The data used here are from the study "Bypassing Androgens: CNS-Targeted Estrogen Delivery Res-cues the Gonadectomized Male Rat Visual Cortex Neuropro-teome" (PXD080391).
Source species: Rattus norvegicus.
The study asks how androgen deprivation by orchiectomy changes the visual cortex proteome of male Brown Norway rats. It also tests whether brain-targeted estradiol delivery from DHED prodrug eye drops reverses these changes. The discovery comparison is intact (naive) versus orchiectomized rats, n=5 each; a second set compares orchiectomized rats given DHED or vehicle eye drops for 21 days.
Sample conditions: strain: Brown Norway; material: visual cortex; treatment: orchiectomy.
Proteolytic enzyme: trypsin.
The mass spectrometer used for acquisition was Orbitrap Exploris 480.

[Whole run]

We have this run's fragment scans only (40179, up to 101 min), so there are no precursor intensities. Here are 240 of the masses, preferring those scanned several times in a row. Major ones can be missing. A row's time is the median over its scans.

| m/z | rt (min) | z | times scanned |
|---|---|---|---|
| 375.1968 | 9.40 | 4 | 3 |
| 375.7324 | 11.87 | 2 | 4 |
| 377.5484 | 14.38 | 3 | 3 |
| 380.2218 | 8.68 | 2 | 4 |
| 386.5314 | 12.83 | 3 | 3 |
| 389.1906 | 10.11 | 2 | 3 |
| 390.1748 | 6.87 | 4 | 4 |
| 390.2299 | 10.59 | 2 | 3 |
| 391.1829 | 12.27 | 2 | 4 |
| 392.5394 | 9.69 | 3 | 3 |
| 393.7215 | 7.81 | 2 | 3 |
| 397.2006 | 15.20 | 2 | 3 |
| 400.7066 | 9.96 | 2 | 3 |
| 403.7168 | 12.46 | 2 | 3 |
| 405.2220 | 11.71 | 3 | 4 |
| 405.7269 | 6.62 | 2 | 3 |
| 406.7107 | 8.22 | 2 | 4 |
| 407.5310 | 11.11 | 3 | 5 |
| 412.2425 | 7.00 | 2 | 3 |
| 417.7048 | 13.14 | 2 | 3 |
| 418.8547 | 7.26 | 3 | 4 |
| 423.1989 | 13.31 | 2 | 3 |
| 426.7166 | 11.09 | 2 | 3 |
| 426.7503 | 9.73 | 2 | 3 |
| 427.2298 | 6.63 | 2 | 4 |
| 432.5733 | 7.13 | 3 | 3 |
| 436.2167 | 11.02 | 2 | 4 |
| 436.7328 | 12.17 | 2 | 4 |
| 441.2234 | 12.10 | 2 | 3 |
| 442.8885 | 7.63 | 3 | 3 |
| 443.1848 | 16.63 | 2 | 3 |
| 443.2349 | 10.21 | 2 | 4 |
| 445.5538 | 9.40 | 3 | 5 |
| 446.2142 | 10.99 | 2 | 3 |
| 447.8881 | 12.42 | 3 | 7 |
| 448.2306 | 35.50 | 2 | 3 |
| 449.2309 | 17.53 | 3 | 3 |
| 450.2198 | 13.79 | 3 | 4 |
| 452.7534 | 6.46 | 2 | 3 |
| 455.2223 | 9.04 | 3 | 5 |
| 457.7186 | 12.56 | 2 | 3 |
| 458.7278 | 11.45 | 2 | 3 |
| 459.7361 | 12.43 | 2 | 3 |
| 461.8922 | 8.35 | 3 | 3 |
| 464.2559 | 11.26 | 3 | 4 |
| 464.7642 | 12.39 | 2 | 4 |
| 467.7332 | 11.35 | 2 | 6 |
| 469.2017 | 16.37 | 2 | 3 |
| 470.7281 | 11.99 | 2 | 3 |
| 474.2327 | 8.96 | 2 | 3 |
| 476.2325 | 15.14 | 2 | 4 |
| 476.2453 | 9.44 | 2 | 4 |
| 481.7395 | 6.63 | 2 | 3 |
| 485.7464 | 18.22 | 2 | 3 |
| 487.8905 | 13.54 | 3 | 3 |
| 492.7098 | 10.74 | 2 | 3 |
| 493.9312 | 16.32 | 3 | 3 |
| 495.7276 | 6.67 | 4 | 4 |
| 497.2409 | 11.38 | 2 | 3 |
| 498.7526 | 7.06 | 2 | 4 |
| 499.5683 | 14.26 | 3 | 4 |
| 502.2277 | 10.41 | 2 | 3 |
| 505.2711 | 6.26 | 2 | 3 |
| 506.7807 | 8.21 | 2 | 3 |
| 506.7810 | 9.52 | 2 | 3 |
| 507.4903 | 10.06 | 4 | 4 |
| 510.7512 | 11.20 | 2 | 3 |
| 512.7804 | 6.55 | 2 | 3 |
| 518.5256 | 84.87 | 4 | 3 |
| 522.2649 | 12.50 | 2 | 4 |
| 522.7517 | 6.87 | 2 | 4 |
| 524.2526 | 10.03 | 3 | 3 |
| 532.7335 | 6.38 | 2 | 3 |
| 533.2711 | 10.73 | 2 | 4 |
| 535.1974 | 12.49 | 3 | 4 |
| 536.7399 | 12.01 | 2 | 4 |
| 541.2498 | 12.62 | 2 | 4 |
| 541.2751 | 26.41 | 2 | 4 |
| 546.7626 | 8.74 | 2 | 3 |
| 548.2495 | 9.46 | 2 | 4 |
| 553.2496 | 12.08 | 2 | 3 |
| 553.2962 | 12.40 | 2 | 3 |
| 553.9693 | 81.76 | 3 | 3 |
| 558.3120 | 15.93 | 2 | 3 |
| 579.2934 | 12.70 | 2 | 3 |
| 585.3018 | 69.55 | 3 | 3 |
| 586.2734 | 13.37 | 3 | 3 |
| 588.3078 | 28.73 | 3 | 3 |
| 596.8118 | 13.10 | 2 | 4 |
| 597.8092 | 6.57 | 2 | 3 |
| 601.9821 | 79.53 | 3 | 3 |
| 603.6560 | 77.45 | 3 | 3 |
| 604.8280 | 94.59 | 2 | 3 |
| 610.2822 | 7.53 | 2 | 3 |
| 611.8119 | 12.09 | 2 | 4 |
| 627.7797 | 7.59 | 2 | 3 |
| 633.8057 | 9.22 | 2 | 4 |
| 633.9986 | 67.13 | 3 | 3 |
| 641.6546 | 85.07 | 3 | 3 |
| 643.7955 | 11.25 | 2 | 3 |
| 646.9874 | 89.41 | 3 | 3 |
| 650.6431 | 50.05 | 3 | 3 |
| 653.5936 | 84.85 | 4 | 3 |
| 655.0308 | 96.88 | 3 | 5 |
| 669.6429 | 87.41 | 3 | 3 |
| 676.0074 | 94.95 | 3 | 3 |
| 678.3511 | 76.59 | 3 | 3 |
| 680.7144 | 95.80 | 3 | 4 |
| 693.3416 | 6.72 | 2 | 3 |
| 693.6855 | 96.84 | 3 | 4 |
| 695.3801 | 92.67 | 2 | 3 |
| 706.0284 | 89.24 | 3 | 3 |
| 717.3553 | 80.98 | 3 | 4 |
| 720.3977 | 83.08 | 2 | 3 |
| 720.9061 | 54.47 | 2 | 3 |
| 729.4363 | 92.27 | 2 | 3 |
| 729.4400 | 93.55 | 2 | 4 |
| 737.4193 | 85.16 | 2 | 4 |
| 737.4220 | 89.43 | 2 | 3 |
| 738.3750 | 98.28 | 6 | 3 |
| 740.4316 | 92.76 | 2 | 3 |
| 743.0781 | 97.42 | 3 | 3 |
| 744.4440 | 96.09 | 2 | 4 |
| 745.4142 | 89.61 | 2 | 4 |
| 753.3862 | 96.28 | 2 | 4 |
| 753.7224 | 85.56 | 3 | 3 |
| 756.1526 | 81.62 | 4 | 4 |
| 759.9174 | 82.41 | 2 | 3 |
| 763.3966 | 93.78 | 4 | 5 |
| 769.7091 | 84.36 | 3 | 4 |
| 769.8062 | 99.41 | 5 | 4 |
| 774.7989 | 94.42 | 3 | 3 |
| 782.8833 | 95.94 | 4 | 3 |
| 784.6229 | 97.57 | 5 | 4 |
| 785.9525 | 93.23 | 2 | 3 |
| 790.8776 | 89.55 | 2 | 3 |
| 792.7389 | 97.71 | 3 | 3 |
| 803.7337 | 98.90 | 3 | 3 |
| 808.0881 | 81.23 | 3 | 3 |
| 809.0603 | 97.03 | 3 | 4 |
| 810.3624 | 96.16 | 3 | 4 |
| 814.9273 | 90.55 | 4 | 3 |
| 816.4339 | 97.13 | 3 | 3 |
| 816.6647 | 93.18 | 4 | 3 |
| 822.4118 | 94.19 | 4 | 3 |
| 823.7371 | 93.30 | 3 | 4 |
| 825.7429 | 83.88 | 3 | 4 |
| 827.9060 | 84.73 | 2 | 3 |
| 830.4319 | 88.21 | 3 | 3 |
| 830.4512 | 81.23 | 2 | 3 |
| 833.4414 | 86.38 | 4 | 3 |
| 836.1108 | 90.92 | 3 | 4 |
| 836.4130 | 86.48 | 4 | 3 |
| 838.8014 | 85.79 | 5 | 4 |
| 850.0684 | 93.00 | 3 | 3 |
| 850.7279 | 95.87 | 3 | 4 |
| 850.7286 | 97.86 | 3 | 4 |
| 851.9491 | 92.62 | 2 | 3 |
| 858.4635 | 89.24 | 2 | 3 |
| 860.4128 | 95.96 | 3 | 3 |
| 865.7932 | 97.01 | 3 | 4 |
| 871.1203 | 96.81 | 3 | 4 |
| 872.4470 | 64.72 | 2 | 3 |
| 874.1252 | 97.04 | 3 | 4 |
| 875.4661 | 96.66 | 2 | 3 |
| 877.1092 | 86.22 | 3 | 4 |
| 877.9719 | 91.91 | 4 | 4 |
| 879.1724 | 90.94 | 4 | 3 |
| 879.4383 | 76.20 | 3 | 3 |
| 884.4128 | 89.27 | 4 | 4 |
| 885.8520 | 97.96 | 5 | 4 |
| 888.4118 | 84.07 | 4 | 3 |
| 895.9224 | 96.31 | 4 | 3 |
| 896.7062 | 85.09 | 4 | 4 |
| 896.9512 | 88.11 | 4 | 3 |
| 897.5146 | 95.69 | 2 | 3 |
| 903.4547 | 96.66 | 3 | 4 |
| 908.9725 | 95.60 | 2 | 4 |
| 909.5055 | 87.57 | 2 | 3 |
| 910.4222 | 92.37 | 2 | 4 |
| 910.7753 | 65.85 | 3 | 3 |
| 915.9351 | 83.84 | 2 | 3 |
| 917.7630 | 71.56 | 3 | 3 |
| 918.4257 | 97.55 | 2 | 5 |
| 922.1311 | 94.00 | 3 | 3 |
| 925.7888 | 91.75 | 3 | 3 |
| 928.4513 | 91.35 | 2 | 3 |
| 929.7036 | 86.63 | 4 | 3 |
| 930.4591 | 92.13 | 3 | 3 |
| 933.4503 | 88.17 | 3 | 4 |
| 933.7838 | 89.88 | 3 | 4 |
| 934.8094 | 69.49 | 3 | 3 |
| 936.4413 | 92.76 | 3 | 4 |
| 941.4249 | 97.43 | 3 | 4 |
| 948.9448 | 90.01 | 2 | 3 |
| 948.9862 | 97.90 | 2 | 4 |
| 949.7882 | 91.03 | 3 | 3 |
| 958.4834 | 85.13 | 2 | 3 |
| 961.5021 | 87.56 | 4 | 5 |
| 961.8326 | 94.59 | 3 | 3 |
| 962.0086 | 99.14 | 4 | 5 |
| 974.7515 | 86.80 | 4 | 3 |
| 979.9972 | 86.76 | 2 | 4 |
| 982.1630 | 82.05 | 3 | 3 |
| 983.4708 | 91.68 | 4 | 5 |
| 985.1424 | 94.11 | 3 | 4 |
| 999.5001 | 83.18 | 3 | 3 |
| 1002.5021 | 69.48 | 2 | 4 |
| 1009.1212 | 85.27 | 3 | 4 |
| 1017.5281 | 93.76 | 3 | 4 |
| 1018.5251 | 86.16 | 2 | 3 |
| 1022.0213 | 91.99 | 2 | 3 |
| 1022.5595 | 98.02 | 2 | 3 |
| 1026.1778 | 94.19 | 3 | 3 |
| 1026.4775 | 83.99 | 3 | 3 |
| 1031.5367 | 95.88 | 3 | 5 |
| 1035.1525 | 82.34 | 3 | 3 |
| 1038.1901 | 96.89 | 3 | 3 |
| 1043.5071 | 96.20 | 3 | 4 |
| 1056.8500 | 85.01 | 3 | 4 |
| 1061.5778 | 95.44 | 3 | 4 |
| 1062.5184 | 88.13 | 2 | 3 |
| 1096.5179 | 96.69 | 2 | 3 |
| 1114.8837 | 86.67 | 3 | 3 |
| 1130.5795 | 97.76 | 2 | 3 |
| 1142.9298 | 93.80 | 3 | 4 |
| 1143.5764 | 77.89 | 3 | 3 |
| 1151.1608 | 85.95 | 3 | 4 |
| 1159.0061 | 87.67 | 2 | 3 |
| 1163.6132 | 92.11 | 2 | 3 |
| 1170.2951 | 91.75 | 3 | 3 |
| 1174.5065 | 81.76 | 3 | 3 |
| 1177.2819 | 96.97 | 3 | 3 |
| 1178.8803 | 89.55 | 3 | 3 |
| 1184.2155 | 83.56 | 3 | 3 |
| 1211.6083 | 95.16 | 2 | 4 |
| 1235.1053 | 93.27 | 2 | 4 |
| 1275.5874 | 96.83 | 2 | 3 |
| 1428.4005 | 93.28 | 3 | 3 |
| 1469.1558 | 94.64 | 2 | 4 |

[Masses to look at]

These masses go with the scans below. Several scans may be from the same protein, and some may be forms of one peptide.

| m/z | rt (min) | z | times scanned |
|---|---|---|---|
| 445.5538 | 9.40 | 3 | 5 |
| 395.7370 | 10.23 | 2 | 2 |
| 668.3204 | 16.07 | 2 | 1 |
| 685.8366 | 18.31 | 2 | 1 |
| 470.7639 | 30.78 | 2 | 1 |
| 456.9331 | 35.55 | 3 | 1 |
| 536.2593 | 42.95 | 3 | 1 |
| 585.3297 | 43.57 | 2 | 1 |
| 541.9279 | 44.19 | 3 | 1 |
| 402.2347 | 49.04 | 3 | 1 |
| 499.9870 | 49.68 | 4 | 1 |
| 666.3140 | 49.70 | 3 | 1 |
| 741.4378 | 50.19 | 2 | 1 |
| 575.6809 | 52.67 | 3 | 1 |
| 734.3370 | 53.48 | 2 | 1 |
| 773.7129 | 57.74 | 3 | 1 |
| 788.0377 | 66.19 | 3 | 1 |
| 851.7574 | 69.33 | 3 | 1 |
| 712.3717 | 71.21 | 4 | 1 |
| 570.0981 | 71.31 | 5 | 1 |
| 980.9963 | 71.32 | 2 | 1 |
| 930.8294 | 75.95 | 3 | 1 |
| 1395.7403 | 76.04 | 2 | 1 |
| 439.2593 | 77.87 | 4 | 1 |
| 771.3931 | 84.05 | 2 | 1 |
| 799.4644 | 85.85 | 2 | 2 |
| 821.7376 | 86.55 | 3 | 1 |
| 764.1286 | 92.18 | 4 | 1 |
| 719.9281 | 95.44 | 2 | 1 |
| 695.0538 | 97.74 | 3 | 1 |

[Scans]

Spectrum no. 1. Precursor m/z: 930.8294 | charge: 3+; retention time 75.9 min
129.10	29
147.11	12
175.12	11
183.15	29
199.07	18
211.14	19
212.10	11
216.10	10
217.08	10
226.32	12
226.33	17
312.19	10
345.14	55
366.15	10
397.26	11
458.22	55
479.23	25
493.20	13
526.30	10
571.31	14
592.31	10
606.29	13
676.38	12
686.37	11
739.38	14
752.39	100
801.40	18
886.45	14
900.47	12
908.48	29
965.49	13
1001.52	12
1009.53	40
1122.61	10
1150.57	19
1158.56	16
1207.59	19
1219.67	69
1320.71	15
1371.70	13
First choice: DTQLITVDEKLDVTPLTGVPEEHIK - confident, 99%
Protein: NADH dehydrogenase [ubiquinone] iron-sulfur protein 4, mitochondrial (Ndufs4, Q5XIF3)
Annotated peaks: 129.10 (y1-H2O+), 147.11 (y1+), 183.15 (int PL-CO), 199.07 (b2-H2O+), 211.14 (int PL), 217.08 (b2+), 312.19 (int TPL), 345.14 (b3+), 397.26 (y3+), 458.22 (b4+), 493.20 (int PEEH), 526.30 (y4+), 571.31 (b5+), 606.29 (int PEEHI), 752.39 (y6+), 886.45 (b8+), 908.48 (y8+), 1009.53 (y9+), 1122.61 (y10+), 1219.67 (y11+), 1320.71 (y12+), 1371.70 (b12+)

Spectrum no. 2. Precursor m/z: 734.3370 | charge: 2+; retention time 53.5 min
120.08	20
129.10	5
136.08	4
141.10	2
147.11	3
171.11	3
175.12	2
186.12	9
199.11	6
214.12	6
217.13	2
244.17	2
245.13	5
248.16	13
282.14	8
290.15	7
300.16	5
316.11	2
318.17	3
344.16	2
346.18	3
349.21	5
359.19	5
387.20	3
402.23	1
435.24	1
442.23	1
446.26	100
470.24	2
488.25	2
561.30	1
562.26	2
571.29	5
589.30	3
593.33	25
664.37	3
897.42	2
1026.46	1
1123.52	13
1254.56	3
First choice: NVMPENSNFPYR - confident, 99%
Protein: Adenylate kinase 5 (Ak5, A0A8I6GL77)
Annotated peaks: 120.08 (imm. F), 136.08 (imm. Y), 175.12 (y1+), 186.12 (a2+), 214.12 (b2+), 435.24 (y3+), 562.26 (y9++), 897.42 (y7+), 1026.46 (y8+), 1123.52 (y9+), 1254.56 (y10+)

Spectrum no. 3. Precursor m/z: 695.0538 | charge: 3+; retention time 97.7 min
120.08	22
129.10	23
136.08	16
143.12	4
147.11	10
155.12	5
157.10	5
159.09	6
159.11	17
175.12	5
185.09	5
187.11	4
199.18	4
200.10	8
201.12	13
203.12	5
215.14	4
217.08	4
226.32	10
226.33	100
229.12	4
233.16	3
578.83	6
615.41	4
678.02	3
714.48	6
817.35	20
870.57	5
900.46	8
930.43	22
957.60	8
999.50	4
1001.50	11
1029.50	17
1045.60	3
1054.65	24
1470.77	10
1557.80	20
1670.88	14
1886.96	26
First choice: DIMERGDLVPSGVVLELLK - confident, 99%
Protein: Adenylate kinase 5 (Ak5, A0A8I6GL77)
Annotated peaks: 129.10 (y1-H2O+), 147.11 (y1+), 201.12 (a2+), 229.12 (b2+), 615.41 (y5+), 714.48 (y6+), 817.35 (b7+), 870.57 (y8+), 930.43 (b8+), 957.60 (y9+), 1001.50 (a9+), 1029.50 (b9+), 1054.65 (y10+)
Probable second peptide in the scan: AQSELSGAADEAARAEIQIR [z=3] - 175.12 (y1+), 200.10 (b2+), 1470.77 (y14+), 1557.80 (y15+), 1670.88 (y16+), 1886.96 (y18+)

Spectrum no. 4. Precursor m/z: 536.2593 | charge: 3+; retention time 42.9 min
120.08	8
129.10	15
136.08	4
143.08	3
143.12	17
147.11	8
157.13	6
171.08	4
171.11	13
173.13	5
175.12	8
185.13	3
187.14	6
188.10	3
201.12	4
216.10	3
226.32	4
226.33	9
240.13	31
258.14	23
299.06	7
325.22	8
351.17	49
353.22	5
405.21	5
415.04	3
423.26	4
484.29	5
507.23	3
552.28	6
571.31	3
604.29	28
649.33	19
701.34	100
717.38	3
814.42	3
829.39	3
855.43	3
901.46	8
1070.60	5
First choice: KAEELEEEPFTER - probable, 90%
Protein: Thyroid hormone receptor-associated protein 3 (Thrap3, Q5M7V8)
Annotated peaks: 120.08 (imm. F), 175.12 (y1+), 405.21 (y3+), 552.28 (y4+), 571.31 (b5+), 649.33 (y5+), 829.39 (b7+)
Probable second peptide in the scan: GLSLPPAC[Carbamidomethyl]TR [z=2] - 171.11 (b2+), 258.14 (b3+), 507.23 (y4+), 604.29 (y5+), 701.34 (y6+), 814.42 (y7+), 901.46 (y8+)

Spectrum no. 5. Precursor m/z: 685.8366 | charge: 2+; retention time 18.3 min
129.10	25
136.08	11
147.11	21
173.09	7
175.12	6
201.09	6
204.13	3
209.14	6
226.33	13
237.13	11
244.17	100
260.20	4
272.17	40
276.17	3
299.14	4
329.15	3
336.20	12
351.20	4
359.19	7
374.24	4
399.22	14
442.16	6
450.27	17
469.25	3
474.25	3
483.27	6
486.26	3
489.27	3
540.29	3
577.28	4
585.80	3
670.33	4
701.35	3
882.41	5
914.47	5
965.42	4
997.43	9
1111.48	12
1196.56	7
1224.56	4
First choice: AEQQGRPDDNLK - confident, 99%
Protein: Adenylate kinase 5 (Ak5, A0A8I6GL77)
Annotated peaks: 129.10 (y1-H2O+), 147.11 (y1+), 173.09 (a2+), 201.09 (b2+), 260.20 (y2+), 329.15 (b3+), 374.24 (y3+), 489.27 (y4+), 577.28 (y10-NH3++), 585.80 (y10++), 670.33 (b6+), 701.35 (y6+), 882.41 (b8+), 914.47 (y8+), 997.43 (b9+), 1111.48 (b10+), 1196.56 (a11+), 1224.56 (b11+)

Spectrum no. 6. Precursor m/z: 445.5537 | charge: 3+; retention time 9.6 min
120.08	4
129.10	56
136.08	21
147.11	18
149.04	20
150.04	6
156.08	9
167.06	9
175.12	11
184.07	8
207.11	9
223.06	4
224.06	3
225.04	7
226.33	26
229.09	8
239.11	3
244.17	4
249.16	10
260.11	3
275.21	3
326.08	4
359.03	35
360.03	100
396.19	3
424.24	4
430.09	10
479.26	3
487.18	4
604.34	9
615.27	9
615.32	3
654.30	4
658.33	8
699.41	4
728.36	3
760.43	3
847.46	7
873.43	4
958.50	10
First choice: NNMQSGVNNTKK - probable, 90%
Protein: NADH dehydrogenase [ubiquinone] iron-sulfur protein 4, mitochondrial (Ndufs4, Q5XIF3)
Annotated peaks: 129.10 (y1-H2O+), 147.11 (y1+), 229.09 (b2+), 275.21 (y2+), 424.24 (y8++), 479.26 (y9-H2O++), 604.34 (y5+), 760.43 (y7+), 847.46 (y8+), 958.50 (y9-NH3+)

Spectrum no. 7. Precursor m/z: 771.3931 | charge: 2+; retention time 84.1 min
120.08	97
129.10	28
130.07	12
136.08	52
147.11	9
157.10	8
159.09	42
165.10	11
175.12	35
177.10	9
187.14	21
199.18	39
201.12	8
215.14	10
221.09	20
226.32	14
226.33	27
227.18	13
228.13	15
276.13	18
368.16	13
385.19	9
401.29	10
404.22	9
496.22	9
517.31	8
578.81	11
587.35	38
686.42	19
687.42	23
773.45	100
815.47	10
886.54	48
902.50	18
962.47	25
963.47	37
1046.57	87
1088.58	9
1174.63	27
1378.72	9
First choice: YGFQC[Carbamidomethyl]ISVGELLR - confident, 99%
Protein: Adenylate kinase 5 (Ak5, A0A8I6GL77)
Annotated peaks: 120.08 (imm. F), 129.10 (int VG-CO), 136.08 (imm. Y), 157.10 (int VG), 175.12 (y1+), 199.18 (int LL-CO), 201.12 (int IS), 221.09 (b2+), 227.18 (int LL), 276.13 (int FQ), 368.16 (b3+), 401.29 (y3+), 496.22 (b4+), 578.81 (y10-H2O++), 587.35 (y5+), 686.42 (y6+), 773.45 (y7+), 886.54 (y8+), 1046.57 (y9+), 1174.63 (y10+), 1378.72 (y12+)

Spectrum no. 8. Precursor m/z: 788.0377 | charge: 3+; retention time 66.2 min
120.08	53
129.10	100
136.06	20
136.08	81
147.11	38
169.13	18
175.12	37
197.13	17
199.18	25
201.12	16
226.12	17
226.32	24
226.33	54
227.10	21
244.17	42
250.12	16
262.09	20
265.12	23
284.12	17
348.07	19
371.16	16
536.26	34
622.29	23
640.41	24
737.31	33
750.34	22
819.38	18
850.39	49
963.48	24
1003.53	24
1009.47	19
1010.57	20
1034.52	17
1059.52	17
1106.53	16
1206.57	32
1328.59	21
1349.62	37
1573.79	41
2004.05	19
First choice: HGKELGGESNFGDALLDAGESMK - probable, 90%
Protein: Endophilin-A2 (Sh3gl1, O35964)
Annotated peaks: 120.08 (imm. F), 129.10 (y1-H2O+), 147.11 (y1+), 622.29 (y6+), 737.31 (y7+), 850.39 (y8+), 963.48 (y9+), 1009.47 (b10+), 1034.52 (y10+), 1206.57 (y12+), 1328.59 (b13+)

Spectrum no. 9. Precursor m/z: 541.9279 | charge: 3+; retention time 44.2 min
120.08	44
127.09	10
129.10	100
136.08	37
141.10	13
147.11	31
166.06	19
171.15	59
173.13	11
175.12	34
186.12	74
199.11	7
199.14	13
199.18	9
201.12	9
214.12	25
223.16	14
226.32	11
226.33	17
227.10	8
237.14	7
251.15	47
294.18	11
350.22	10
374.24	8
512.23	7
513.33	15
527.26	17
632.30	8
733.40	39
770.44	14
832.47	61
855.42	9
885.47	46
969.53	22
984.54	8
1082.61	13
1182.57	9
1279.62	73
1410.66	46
Relative to scan 2, this peptide measures about 156.10 Da heavier. Recurring here: scan 2's b2+ and y1+. Shifted by that mass: scan 2's y8+ to 1182.57 (y9+ here), y9+ to 1279.62 (y10+ here), y10+ to 1410.66 (y11+ here).
First choice: NVMPENSNFPYRR - probable, 90%
Protein: Adenylate kinase 5 (Ak5, A0A8I6GL77)
Annotated peaks: 120.08 (imm. F), 136.08 (imm. Y), 175.12 (y1+), 186.12 (a2+), 214.12 (b2+), 527.26 (y8++), 1182.57 (y9+), 1279.62 (y10+), 1410.66 (y11+)

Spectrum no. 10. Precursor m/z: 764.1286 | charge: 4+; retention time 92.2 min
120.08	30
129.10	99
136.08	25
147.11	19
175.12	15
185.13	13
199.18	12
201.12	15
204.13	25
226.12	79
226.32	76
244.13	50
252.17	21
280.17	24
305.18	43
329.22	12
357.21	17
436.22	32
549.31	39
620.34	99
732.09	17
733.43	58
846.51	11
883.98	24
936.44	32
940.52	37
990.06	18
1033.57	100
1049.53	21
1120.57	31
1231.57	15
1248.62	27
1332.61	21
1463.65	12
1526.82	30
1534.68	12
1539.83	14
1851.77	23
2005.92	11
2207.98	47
First choice: GSVLPDSDKKADC[Carbamidomethyl]TITMADSDLLALMTGK - probable, 90%
Protein: Sterol carrier protein 2 (Scp2, P11915)
Annotated peaks: 129.10 (y1-H2O+), 147.11 (y1+), 185.13 (int LA), 204.13 (y2+), 226.12 (b3-H2O+), 244.13 (b3+), 305.18 (y3+), 329.22 (a4+), 357.21 (b4+), 436.22 (y4+), 549.31 (y5+), 620.34 (y6+), 733.43 (y7+), 846.51 (y8+), 2005.92 (b19+), 2207.98 (b21+)

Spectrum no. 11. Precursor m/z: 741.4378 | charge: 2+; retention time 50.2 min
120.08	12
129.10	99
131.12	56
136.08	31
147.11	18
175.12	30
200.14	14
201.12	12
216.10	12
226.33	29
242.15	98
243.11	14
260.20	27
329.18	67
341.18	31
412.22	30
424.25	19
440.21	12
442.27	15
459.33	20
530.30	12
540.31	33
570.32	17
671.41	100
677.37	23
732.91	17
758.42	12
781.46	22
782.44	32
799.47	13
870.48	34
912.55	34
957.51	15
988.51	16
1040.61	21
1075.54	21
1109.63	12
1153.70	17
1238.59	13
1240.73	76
First choice: LQSLQLQPDKAKL - confident, 99%
Protein: Sterol carrier protein 2 (Scp2, P11915)
Annotated peaks: 200.14 (int KA), 201.12 (int SL), 216.10 (int QS), 242.15 (b2+), 260.20 (y2+), 329.18 (b3+), 341.18 (int PDK), 412.22 (int PDKA), 424.25 (b4-H2O+), 442.27 (b4+), 459.33 (y4+), 540.31 (int PDKAK), 570.32 (b5+), 671.41 (y6+), 781.46 (y7-H2O+), 782.44 (y7-NH3+), 799.47 (y7+), 912.55 (y8+), 1040.61 (y9+), 1153.70 (y10+), 1240.73 (y11+)

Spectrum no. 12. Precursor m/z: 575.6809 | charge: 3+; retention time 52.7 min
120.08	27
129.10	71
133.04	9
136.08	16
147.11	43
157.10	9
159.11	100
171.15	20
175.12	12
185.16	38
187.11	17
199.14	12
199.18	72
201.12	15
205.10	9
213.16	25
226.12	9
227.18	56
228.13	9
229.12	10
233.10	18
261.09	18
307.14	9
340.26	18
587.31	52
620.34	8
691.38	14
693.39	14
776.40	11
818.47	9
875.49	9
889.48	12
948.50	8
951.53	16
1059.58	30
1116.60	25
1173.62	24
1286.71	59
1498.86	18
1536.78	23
First choice: IILVIGGPGSGKGTQSLK - probable, 90%
Protein: Adenylate kinase 5 (Ak5, A0A8I6GL77)
Annotated peaks: 129.10 (y1-H2O+), 147.11 (y1+), 185.16 (int LV-CO), 199.18 (a2+), 201.12 (int SL), 213.16 (int LV), 227.18 (b2+), 228.13 (int IGG), 340.26 (b3+), 587.31 (y13++), 693.39 (y15++), 818.47 (y8+), 1059.58 (y11+), 1116.60 (y12+), 1173.62 (y13+), 1286.71 (y14+), 1498.86 (y16+)

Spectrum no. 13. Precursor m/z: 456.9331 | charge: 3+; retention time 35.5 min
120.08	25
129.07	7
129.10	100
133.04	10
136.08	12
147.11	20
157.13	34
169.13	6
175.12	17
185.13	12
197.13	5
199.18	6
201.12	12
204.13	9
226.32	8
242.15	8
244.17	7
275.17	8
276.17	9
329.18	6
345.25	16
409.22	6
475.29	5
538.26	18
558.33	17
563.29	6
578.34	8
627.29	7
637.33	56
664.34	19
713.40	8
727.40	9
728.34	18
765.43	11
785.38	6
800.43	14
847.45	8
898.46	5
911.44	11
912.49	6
Against scan 11, this peptide measures about 113.08 Da lighter. The peaks in common include scan 11's b2+ and b3+. Shifted by that mass: scan 11's y2+ to 147.11 (y1+ here), y6+ to 558.33 (y5+ here).
First choice: LQSLQLQPDKAK - probable, 90%
Protein: Sterol carrier protein 2 (Scp2, P11915)
Annotated peaks: 129.10 (y1-H2O+), 147.11 (y1+), 201.12 (y2-NH3+), 242.15 (b2+), 329.18 (b3+), 558.33 (y5+)

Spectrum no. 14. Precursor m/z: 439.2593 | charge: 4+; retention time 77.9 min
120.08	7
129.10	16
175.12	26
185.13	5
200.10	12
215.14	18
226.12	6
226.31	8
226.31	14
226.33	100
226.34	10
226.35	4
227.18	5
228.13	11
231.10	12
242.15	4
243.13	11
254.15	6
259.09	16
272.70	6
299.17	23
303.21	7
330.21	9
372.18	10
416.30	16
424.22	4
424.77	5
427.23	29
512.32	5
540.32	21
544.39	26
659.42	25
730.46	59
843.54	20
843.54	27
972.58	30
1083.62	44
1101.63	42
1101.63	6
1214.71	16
First choice: QAVQILEELADKLKR - confident, 99%
Protein: Endophilin-A2 (Sh3gl1, O35964)
Annotated peaks: 175.12 (y1+), 185.13 (int LA), 200.10 (b2+), 215.14 (int LE-CO), 227.18 (int IL), 228.13 (int VQ), 231.10 (int EE-CO), 242.15 (int QI), 243.13 (int LE), 259.09 (int EE), 272.70 (y4++), 299.17 (b3+), 303.21 (y2+), 330.21 (y5++), 372.18 (int LEE), 416.30 (y3+), 427.23 (b4+), 512.32 (a5+), 540.32 (b5+), 544.39 (y4+), 659.42 (y5+), 730.46 (y6+), 843.54 (y7+), 972.58 (y8+), 1083.62 (y9-H2O+), 1101.63 (y9+), 1214.71 (y10+)

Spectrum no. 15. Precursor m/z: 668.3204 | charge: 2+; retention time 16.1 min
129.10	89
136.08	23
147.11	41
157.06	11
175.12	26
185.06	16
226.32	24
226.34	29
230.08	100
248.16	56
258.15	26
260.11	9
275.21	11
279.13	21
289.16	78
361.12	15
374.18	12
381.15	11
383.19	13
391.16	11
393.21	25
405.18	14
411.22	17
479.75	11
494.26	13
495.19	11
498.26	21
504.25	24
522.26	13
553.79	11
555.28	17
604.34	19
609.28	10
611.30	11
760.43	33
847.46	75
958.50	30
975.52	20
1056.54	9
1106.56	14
Compared with scan 6, the neutral mass is about 0.99 Da heavier. Shared peaks include scan 6's y1+, y2+, y5+, y7+ and y8+. Shifted by that mass: scan 6's b2+ to 230.08.
First choice: NN[Deamidated]MQSGVNNTKK - probable, 90%; or N[Deamidated]NMQSGVNNTKK - unlikely, 5%
Protein: NADH dehydrogenase [ubiquinone] iron-sulfur protein 4, mitochondrial (Ndufs4, Q5XIF3)
Annotated peaks, assuming the first: 129.10 (y1-H2O+), 147.11 (y1+), 230.08 (b2+), 275.21 (y2+), 361.12 (b3+), 479.75 (y9-NH3++), 553.79 (y10++), 604.34 (y5+), 611.30 (y11++), 760.43 (y7+), 847.46 (y8+), 958.50 (y9-NH3+), 975.52 (y9+), 1106.56 (y10+)

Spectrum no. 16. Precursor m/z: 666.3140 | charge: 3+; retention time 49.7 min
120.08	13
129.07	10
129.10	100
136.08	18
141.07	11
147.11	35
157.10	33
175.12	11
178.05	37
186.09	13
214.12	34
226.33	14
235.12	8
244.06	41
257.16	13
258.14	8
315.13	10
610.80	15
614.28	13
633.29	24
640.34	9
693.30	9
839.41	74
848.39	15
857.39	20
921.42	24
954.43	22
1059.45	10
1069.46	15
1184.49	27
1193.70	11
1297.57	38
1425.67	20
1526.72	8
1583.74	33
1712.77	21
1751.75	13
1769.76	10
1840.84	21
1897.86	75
First choice: VGGAEGTKLDDDFREMEK - confident, 99%
Protein: Endophilin-A2 (Sh3gl1, O35964)
Annotated peaks: 120.08 (imm. F), 129.07 (int GA), 129.10 (a2+), 147.11 (y1+), 157.10 (b2+), 186.09 (int GGA), 214.12 (b3+), 258.14 (y2-H2O+), 315.13 (int GGAE), 614.28 (y16+++), 633.29 (y17+++), 839.41 (y6+), 848.39 (y14-NH3++), 954.43 (y7+), 1069.46 (y8+), 1184.49 (y9+), 1297.57 (y10+), 1425.67 (y11+), 1526.72 (y12+), 1583.74 (y13+), 1712.77 (y14+), 1840.84 (y16+), 1897.86 (y17+)

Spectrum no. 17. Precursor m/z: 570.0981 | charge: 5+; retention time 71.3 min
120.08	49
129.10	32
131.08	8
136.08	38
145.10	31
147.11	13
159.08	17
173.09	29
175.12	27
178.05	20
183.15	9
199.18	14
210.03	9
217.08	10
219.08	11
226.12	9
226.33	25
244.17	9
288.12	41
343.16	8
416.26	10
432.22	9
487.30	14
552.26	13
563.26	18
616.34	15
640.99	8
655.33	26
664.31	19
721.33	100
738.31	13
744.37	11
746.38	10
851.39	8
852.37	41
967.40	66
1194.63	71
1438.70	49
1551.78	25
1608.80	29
First choice: QNFIDPLQNLC[Carbamidomethyl]DKDLKEIQHHLK - possible, 60%; or none of these - possible, 40%
Protein: Endophilin-A2 (Sh3gl1, O35964), if the peptide is right
Annotated peaks: 120.08 (imm. F), 129.10 (y1-H2O+), 147.11 (y1+), 851.39 (b14++)
Probable second peptide in the scan: TGLEDPERYLFVDR [z=3] - 159.08 (b2+), 175.12 (y1+), 1194.63 (y9+), 1438.70 (y11+), 1551.78 (y12+), 1608.80 (y13+)

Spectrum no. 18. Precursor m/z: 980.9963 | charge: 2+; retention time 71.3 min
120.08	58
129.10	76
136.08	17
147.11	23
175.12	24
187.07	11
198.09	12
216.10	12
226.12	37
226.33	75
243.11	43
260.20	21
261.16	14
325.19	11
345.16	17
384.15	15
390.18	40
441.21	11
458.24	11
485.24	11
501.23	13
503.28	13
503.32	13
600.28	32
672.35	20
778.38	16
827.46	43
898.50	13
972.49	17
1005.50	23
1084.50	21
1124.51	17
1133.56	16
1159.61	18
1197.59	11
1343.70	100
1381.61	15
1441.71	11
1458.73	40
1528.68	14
First choice: QNFIDPLQNLC[Carbamidomethyl]DKDLK - confident, 99%
Protein: Endophilin-A2 (Sh3gl1, O35964)
Annotated peaks: 120.08 (imm. F), 129.10 (y1-H2O+), 147.11 (y1+), 243.11 (b2+), 260.20 (y2+), 390.18 (b3+), 503.32 (y4+), 600.28 (b5-H2O+), 672.35 (y11++), 778.38 (y6+), 972.49 (parent-NH3++), 1005.50 (y8+), 1133.56 (y9+), 1343.70 (y11+), 1458.73 (y12+)
Probable second peptide in the scan: DATNVGDEGGFAPNILENK [z=2] - 187.07 (b2+), 261.16 (y2+), 501.23 (b5+), 503.28 (y4+), 827.46 (y7+), 898.50 (y8+), 1159.61 (y11+)

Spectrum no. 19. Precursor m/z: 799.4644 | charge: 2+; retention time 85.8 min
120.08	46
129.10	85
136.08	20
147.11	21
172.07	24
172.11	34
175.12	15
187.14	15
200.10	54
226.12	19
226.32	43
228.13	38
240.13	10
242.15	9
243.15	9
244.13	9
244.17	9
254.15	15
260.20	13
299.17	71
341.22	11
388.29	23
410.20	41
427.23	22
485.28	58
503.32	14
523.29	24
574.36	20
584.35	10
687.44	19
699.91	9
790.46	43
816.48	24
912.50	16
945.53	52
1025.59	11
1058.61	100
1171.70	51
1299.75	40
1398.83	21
Against scan 14, the neutral mass is about 156.09 Da lighter. Shared peaks include that scan's b2+, b3+ and b4+. Moved by the same mass: scan 14's y3+ to 260.20 (y2+ here), y4+ to 388.29 (y3+ here), y5+ to 503.32 (y4+ here), y6+ to 574.36 (y5+ here), y7+ to 687.44 (y6+ here).
First choice: QAVQILEELADKLK - confident, 99%
Protein: Endophilin-A2 (Sh3gl1, O35964)
Annotated peaks: 129.10 (y1-H2O+), 147.11 (y1+), 172.11 (a2+), 200.10 (b2+), 228.13 (int VQ), 242.15 (int QI), 244.13 (int DK), 260.20 (y2+), 299.17 (b3+), 341.22 (int VQI), 388.29 (y3+), 410.20 (b4-NH3+), 427.23 (b4+), 503.32 (y4+), 523.29 (b5-NH3+), 574.36 (y5+), 687.44 (y6+), 699.91 (y12++), 790.46 (parent-H2O++), 816.48 (y7+), 945.53 (y8+), 1058.61 (y9+), 1171.70 (y10+), 1299.75 (y11+), 1398.83 (y12+)

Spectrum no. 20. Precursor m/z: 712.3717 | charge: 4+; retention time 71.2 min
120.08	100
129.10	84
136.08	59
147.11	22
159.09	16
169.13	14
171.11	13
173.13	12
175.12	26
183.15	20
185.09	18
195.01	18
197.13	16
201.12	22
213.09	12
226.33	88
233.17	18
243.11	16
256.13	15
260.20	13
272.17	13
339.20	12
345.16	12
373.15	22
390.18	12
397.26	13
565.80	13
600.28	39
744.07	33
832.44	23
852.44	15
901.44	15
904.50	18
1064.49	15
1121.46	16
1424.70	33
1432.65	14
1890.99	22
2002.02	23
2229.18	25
Compared with scan 18, the neutral mass is about 885.48 Da heavier. The peaks in common include that scan's b2+, b3+, y1+ and y2+. Moved by the same mass: scan 18's y8+ to 1890.99 (y15+ here), y11+ to 2229.18 (y18+ here).
First choice: QNFIDPLQNLC[Carbamidomethyl]DKDLKEIQHHLK - probable, 90%
Protein: Endophilin-A2 (Sh3gl1, O35964)
Annotated peaks: 120.08 (imm. F), 129.10 (y1-H2O+), 147.11 (y1+), 243.11 (b2+), 260.20 (y2+), 339.20 (int PLQ), 373.15 (b3-NH3+), 390.18 (b3+), 397.26 (y3+), 600.28 (b5-H2O+), 832.44 (y13++), 904.50 (y7+), 1890.99 (y15+), 2002.02 (y16-NH3+), 2229.18 (y18+)

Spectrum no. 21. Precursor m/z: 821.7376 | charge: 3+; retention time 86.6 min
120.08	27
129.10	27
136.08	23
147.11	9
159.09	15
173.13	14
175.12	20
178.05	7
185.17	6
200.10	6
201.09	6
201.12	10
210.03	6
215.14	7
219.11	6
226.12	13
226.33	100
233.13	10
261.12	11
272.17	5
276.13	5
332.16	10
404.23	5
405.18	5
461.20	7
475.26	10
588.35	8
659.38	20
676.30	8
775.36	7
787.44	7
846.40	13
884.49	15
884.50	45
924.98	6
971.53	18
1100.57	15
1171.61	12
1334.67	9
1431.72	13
First choice: AGFEAAEVAWPYAESPQALASAAR - confident, 99%
Protein: Putative hydroxypyruvate isomerase (Hyi, F1LZJ4)
Annotated peaks: 120.08 (imm. F), 136.08 (imm. Y), 159.09 (imm. W), 175.12 (y1+), 200.10 (int QA), 201.09 (int EA), 226.12 (int PQ), 233.13 (int PY-CO), 261.12 (int PY), 276.13 (b3+), 332.16 (int PYA), 404.23 (y4+), 405.18 (b4+), 461.20 (int PYAE), 475.26 (y5+), 588.35 (y6+), 659.38 (y7+), 676.30 (b7+), 775.36 (b8+), 787.44 (y8+), 846.40 (b9+), 884.49 (y9+), 971.53 (y10+), 1100.57 (y11+), 1171.61 (y12+), 1334.67 (y13+), 1431.72 (y14+)

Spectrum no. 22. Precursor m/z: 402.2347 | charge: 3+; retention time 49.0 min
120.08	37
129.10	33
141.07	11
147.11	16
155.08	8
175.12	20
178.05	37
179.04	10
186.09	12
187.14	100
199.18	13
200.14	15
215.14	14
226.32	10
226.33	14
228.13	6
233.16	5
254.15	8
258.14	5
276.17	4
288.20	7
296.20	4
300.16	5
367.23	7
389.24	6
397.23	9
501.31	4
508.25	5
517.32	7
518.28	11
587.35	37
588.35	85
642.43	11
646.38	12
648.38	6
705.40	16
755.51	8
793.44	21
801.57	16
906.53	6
First choice: ANLIFKEIEK - confident, 99%
Protein: Sterol carrier protein 2 (Scp2, P11915)
Annotated peaks: 120.08 (imm. F), 129.10 (y1-H2O+), 147.11 (y1+), 186.09 (b2+), 258.14 (y2-H2O+), 389.24 (y3+), 397.23 (y6++), 518.28 (y4+), 646.38 (y5+), 793.44 (y6+), 906.53 (y7+)

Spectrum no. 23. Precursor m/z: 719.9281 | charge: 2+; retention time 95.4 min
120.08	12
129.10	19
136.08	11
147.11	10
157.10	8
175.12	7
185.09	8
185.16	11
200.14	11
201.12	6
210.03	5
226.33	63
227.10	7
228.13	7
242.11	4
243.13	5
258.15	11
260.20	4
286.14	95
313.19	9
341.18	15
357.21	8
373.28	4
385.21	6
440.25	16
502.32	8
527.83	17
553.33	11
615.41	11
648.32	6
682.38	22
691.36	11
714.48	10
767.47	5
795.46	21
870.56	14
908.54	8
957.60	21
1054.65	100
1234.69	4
Compared with scan 3, the neutral mass is about 644.30 Da lighter. Shared peaks include scan 3's y1+, y5+, y6+, y8+, y9+ and y10+. Shifted by that mass: that scan's b8+ to 286.14 (b3+ here), b9+ to 385.21 (b4+ here).
First choice: GDLVPSGVVLELLK - confident, 99%
Protein: Adenylate kinase 5 (Ak5, A0A8I6GL77)
Annotated peaks: 129.10 (y1-H2O+), 147.11 (y1+), 157.10 (int GV), 185.09 (int PS), 242.11 (int PSG), 243.13 (int LE), 258.15 (a3+), 260.20 (y2+), 286.14 (b3+), 341.18 (int VPSG), 357.21 (a4+), 373.28 (y3+), 385.21 (b4+), 440.25 (int PSGVV), 502.32 (y4+), 527.83 (y10++), 553.33 (int PSGVVL), 615.41 (y5+), 714.48 (y6+), 870.56 (y8+), 957.60 (y9+), 1054.65 (y10+)

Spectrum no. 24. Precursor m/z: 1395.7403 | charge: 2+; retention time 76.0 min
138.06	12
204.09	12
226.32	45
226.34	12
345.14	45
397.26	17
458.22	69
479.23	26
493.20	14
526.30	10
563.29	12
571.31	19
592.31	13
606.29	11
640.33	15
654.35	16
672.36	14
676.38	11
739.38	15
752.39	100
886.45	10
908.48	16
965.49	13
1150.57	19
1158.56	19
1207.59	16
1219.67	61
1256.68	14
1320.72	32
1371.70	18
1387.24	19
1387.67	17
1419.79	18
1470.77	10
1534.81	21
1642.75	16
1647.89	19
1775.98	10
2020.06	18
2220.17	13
Same neutral mass as scan 1, in a different charge state and at about the same time. Recurring here: scan 1's b8+, b12+, y3+, y4+, y6+, y8+, y11+ and y12+.
First choice: DTQLITVDEKLDVTPLTGVPEEHIK - confident, 99%
Protein: NADH dehydrogenase [ubiquinone] iron-sulfur protein 4, mitochondrial (Ndufs4, Q5XIF3)
Annotated peaks: 345.14 (b3+), 397.26 (y3+), 458.22 (b4+), 493.20 (int PEEH), 526.30 (y4+), 571.31 (b5+), 606.29 (int PEEHI), 654.35 (b6-H2O+), 672.36 (b6+), 752.39 (y6+), 886.45 (b8+), 908.48 (y8+), 1219.67 (y11+), 1256.68 (b11+), 1320.72 (y12+), 1371.70 (b12+), 1387.24 (parent-NH3++), 1419.79 (y13+), 1470.77 (b13+), 1534.81 (y14+), 1647.89 (y15+), 1775.98 (y16+), 2020.06 (y18+), 2220.17 (y20+)

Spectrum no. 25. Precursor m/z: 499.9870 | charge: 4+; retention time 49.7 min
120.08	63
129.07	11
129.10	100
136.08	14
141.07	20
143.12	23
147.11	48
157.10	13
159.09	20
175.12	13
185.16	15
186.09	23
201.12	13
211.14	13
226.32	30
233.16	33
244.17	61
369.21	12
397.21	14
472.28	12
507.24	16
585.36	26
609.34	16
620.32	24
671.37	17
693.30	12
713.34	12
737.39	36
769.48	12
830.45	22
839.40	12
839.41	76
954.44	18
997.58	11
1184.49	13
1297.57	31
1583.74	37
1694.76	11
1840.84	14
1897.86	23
The same neutral mass as scan 16, at another charge and at about the same time. The peaks in common include that scan's y1+, y6+, y7+, y9+, y10+, y13+, y16+ and y17+.
First choice: VGGAEGTKLDDDFREMEK - confident, 98%
Protein: Endophilin-A2 (Sh3gl1, O35964)
Annotated peaks: 120.08 (imm. F), 129.07 (int GA), 129.10 (a2+), 147.11 (y1+), 157.10 (b2+), 186.09 (int GGA), 713.34 (y11++), 839.41 (y6+), 954.44 (y7+), 1184.49 (y9+), 1297.57 (y10+), 1583.74 (y13+), 1694.76 (y14-H2O+), 1840.84 (y16+), 1897.86 (y17+)
Probable second peptide in the scan: KVDLSQPLIATC[Carbamidomethyl]R [z=3] - 175.12 (y1+), 507.24 (y4+), 620.32 (y5+), 671.37 (b6+), 830.45 (y7+)

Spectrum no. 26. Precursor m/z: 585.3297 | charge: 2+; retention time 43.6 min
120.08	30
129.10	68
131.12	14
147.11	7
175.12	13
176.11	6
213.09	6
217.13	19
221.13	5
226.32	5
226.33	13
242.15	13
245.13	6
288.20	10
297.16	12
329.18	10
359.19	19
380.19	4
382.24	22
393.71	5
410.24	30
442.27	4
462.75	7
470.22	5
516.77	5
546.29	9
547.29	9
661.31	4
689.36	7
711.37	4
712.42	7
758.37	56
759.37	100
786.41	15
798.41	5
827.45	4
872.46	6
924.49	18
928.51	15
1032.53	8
Against scan 13, the neutral mass is about 199.13 Da lighter. Recurring here: that scan's b2+, b3+ and y1+. Moved by the same mass: that scan's y5+ to 359.19 (y3+ here).
First choice: LQSLQLQPDK - probable, 90%
Protein: Sterol carrier protein 2 (Scp2, P11915)
Annotated peaks: 129.10 (y1-H2O+), 147.11 (y1+), 242.15 (b2+), 329.18 (b3+), 359.19 (y3+), 442.27 (b4+), 470.22 (y4-NH3+), 711.37 (y6-NH3+), 928.51 (y8+)

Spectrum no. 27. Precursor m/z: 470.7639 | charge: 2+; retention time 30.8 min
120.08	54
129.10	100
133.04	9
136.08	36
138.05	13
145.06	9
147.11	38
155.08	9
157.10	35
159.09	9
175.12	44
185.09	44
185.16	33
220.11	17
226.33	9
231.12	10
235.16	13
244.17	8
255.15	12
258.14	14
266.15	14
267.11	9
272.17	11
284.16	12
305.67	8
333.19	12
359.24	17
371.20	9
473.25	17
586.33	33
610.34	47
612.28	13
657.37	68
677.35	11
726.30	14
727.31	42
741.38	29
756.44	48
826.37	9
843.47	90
First choice: PSVALNSPR - confident, 99%
Protein: Sterol carrier protein 2 (Scp2, P11915)
Annotated peaks: 157.10 (a2+), 175.12 (y1+), 185.09 (b2+), 255.15 (y2-NH3+), 258.14 (int SVA), 266.15 (b3-H2O+), 272.17 (y2+), 284.16 (b3+), 473.25 (y4+), 586.33 (y5+), 657.37 (y6+), 756.44 (y7+), 843.47 (y8+)

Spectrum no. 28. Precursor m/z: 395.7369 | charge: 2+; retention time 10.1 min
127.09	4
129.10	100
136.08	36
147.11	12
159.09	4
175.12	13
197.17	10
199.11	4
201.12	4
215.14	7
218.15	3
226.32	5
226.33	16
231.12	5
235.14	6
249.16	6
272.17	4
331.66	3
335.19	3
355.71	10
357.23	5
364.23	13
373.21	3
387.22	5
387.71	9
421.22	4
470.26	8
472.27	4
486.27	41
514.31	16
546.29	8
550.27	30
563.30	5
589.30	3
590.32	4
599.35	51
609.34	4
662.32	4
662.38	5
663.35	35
First choice: KVDITSK - probable, 90%
Protein: Endophilin-A2 (Sh3gl1, O35964)
Annotated peaks: 129.10 (y1-H2O+), 147.11 (y1+), 335.19 (y3+), 387.22 (parent-NH3++), 563.30 (y5+), 662.38 (y6+)

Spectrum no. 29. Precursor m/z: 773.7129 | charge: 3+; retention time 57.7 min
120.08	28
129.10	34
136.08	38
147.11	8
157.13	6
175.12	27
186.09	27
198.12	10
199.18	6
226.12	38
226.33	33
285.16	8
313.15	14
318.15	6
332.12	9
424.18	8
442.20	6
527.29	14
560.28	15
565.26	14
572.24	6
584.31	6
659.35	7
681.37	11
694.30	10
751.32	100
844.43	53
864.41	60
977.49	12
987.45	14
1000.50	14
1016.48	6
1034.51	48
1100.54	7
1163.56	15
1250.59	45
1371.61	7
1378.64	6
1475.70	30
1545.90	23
First choice: GQVKNPGYPQSEGLLGEC[Carbamidomethyl]MVR - confident, 99%
Protein: Endophilin-A2 (Sh3gl1, O35964)
Annotated peaks: 136.08 (imm. Y), 175.12 (y1+), 186.09 (b2+), 198.12 (b4-H2O++), 226.12 (int PQ), 285.16 (b3+), 313.15 (int PQS), 318.15 (int PGY), 442.20 (int PQSE), 527.29 (b5+), 565.26 (y4+), 681.37 (b7+), 694.30 (y5+), 751.32 (y6+), 844.43 (b8+), 864.41 (y7+), 977.49 (y8+), 1034.51 (y9+), 1163.56 (y10+), 1250.59 (y11+), 1378.64 (y12+), 1475.70 (y13+)

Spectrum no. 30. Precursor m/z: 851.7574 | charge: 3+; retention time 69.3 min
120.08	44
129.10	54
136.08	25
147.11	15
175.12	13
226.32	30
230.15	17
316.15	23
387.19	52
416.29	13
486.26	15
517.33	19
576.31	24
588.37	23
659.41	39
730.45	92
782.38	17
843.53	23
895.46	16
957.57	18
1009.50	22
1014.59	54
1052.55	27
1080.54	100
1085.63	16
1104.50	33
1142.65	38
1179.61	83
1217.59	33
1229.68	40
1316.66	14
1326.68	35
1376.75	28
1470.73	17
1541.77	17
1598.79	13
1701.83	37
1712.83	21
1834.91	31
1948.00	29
First choice: YGFTHLSTGELLRQELTSESER - possible, 60%; or none of these - possible, 40%
Protein: Adenylate kinase 5 (Ak5, A0A8I6GL77), if the peptide is right
Annotated peaks: 120.08 (imm. F), 136.08 (imm. Y), 175.12 (y1+), 1217.59 (y10-NH3+), 1834.91 (y16+), 1948.00 (y17+)
Probable second peptide in the scan: TKEQASHLGGAVFSGAGNIAAATGLVK [z=3] - 147.11 (y1+), 230.15 (b2+), 416.29 (y4+), 517.33 (y5+), 588.37 (y6+), 659.41 (y7+), 730.45 (y8+), 782.38 (b7+), 843.53 (y9+), 895.46 (b8+), 957.57 (y10+), 1009.50 (b10+), 1014.59 (y11+), 1080.54 (b11+), 1085.63 (y12+), 1142.65 (y13+), 1179.61 (b12+), 1229.68 (y14+), 1326.68 (b13+), 1376.75 (y15+), 1470.73 (b15+), 1541.77 (b16+), 1598.79 (b17+), 1712.83 (b18+)

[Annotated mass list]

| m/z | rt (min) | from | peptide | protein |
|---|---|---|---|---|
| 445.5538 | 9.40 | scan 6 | NNMQSGVNNTKK | Ndufs4 |
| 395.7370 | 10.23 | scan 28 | KVDITSK | Sh3gl1 |
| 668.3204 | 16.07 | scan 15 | NN[Deamidated]MQSGVNNTKK (site uncertain) | Ndufs4 |
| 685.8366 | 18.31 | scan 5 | AEQQGRPDDNLK | Ak5 |
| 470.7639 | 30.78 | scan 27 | PSVALNSPR | Scp2 |
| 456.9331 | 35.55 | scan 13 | LQSLQLQPDKAK | Scp2 |
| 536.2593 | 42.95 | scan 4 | KAEELEEEPFTER | Thrap3 |
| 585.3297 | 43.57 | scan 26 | LQSLQLQPDK | Scp2 |
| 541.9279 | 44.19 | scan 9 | NVMPENSNFPYRR | Ak5 |
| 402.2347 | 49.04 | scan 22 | ANLIFKEIEK | Scp2 |
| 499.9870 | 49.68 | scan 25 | VGGAEGTKLDDDFREMEK | Sh3gl1 |
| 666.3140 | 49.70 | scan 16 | VGGAEGTKLDDDFREMEK | Sh3gl1 |
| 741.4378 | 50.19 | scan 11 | LQSLQLQPDKAKL | Scp2 |
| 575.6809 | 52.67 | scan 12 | IILVIGGPGSGKGTQSLK | Ak5 |
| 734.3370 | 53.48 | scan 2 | NVMPENSNFPYR | Ak5 |
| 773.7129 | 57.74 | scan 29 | GQVKNPGYPQSEGLLGEC[Carbamidomethyl]MVR | Sh3gl1 |
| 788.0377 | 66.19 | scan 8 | HGKELGGESNFGDALLDAGESMK | Sh3gl1 |
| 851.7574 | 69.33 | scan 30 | YGFTHLSTGELLRQELTSESER (uncertain) | Ak5, if the peptide is right |
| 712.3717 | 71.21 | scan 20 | QNFIDPLQNLC[Carbamidomethyl]DKDLKEIQHHLK | Sh3gl1 |
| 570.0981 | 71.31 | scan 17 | QNFIDPLQNLC[Carbamidomethyl]DKDLKEIQHHLK (uncertain) | Sh3gl1, if the peptide is right |
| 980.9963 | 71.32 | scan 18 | QNFIDPLQNLC[Carbamidomethyl]DKDLK | Sh3gl1 |
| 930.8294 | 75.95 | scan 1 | DTQLITVDEKLDVTPLTGVPEEHIK | Ndufs4 |
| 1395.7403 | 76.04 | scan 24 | DTQLITVDEKLDVTPLTGVPEEHIK | Ndufs4 |
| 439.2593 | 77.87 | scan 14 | QAVQILEELADKLKR | Sh3gl1 |
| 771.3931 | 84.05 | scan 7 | YGFQC[Carbamidomethyl]ISVGELLR | Ak5 |
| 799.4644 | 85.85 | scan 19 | QAVQILEELADKLK | Sh3gl1 |
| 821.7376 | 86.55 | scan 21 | AGFEAAEVAWPYAESPQALASAAR | Hyi |
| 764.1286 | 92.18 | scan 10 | GSVLPDSDKKADC[Carbamidomethyl]TITMADSDLLALMTGK | Scp2 |
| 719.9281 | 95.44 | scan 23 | GDLVPSGVVLELLK | Ak5 |
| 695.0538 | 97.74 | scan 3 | DIMERGDLVPSGVVLELLK | Ak5 |

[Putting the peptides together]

- Scans 1, 6, 15 and 24: 2 peptides of NADH dehydrogenase [ubiquinone] iron-sulfur protein 4, mitochondrial (Ndufs4, Q5XIF3). These scans cover residues 49-73 and 85-96 of its 175 residues.
- Scans 2, 3, 5, 7, 9, 12 and 23: 7 peptides of Adenylate kinase 5 (Ak5, A0A8I6GL77). These scans cover residues 138-150, 190-207, 212-224, 314-325 and 483-501 of its 618 residues. Scan 30 may belong here too.
- Scans 8, 14, 16, 18, 19, 20, 25, 28 and 29: 8 peptides of Endophilin-A2 (Sh3gl1, O35964). These scans cover residues 21-45, 79-122, 137-159 and 228-242 of its 368 residues. Scan 17 may belong here too.
- Scans 10, 11, 13, 22, 26 and 27: 6 peptides of Sterol carrier protein 2 (Scp2, P11915). These scans cover residues 2-10, 433-442, 483-511 and 535-547 of its 547 residues.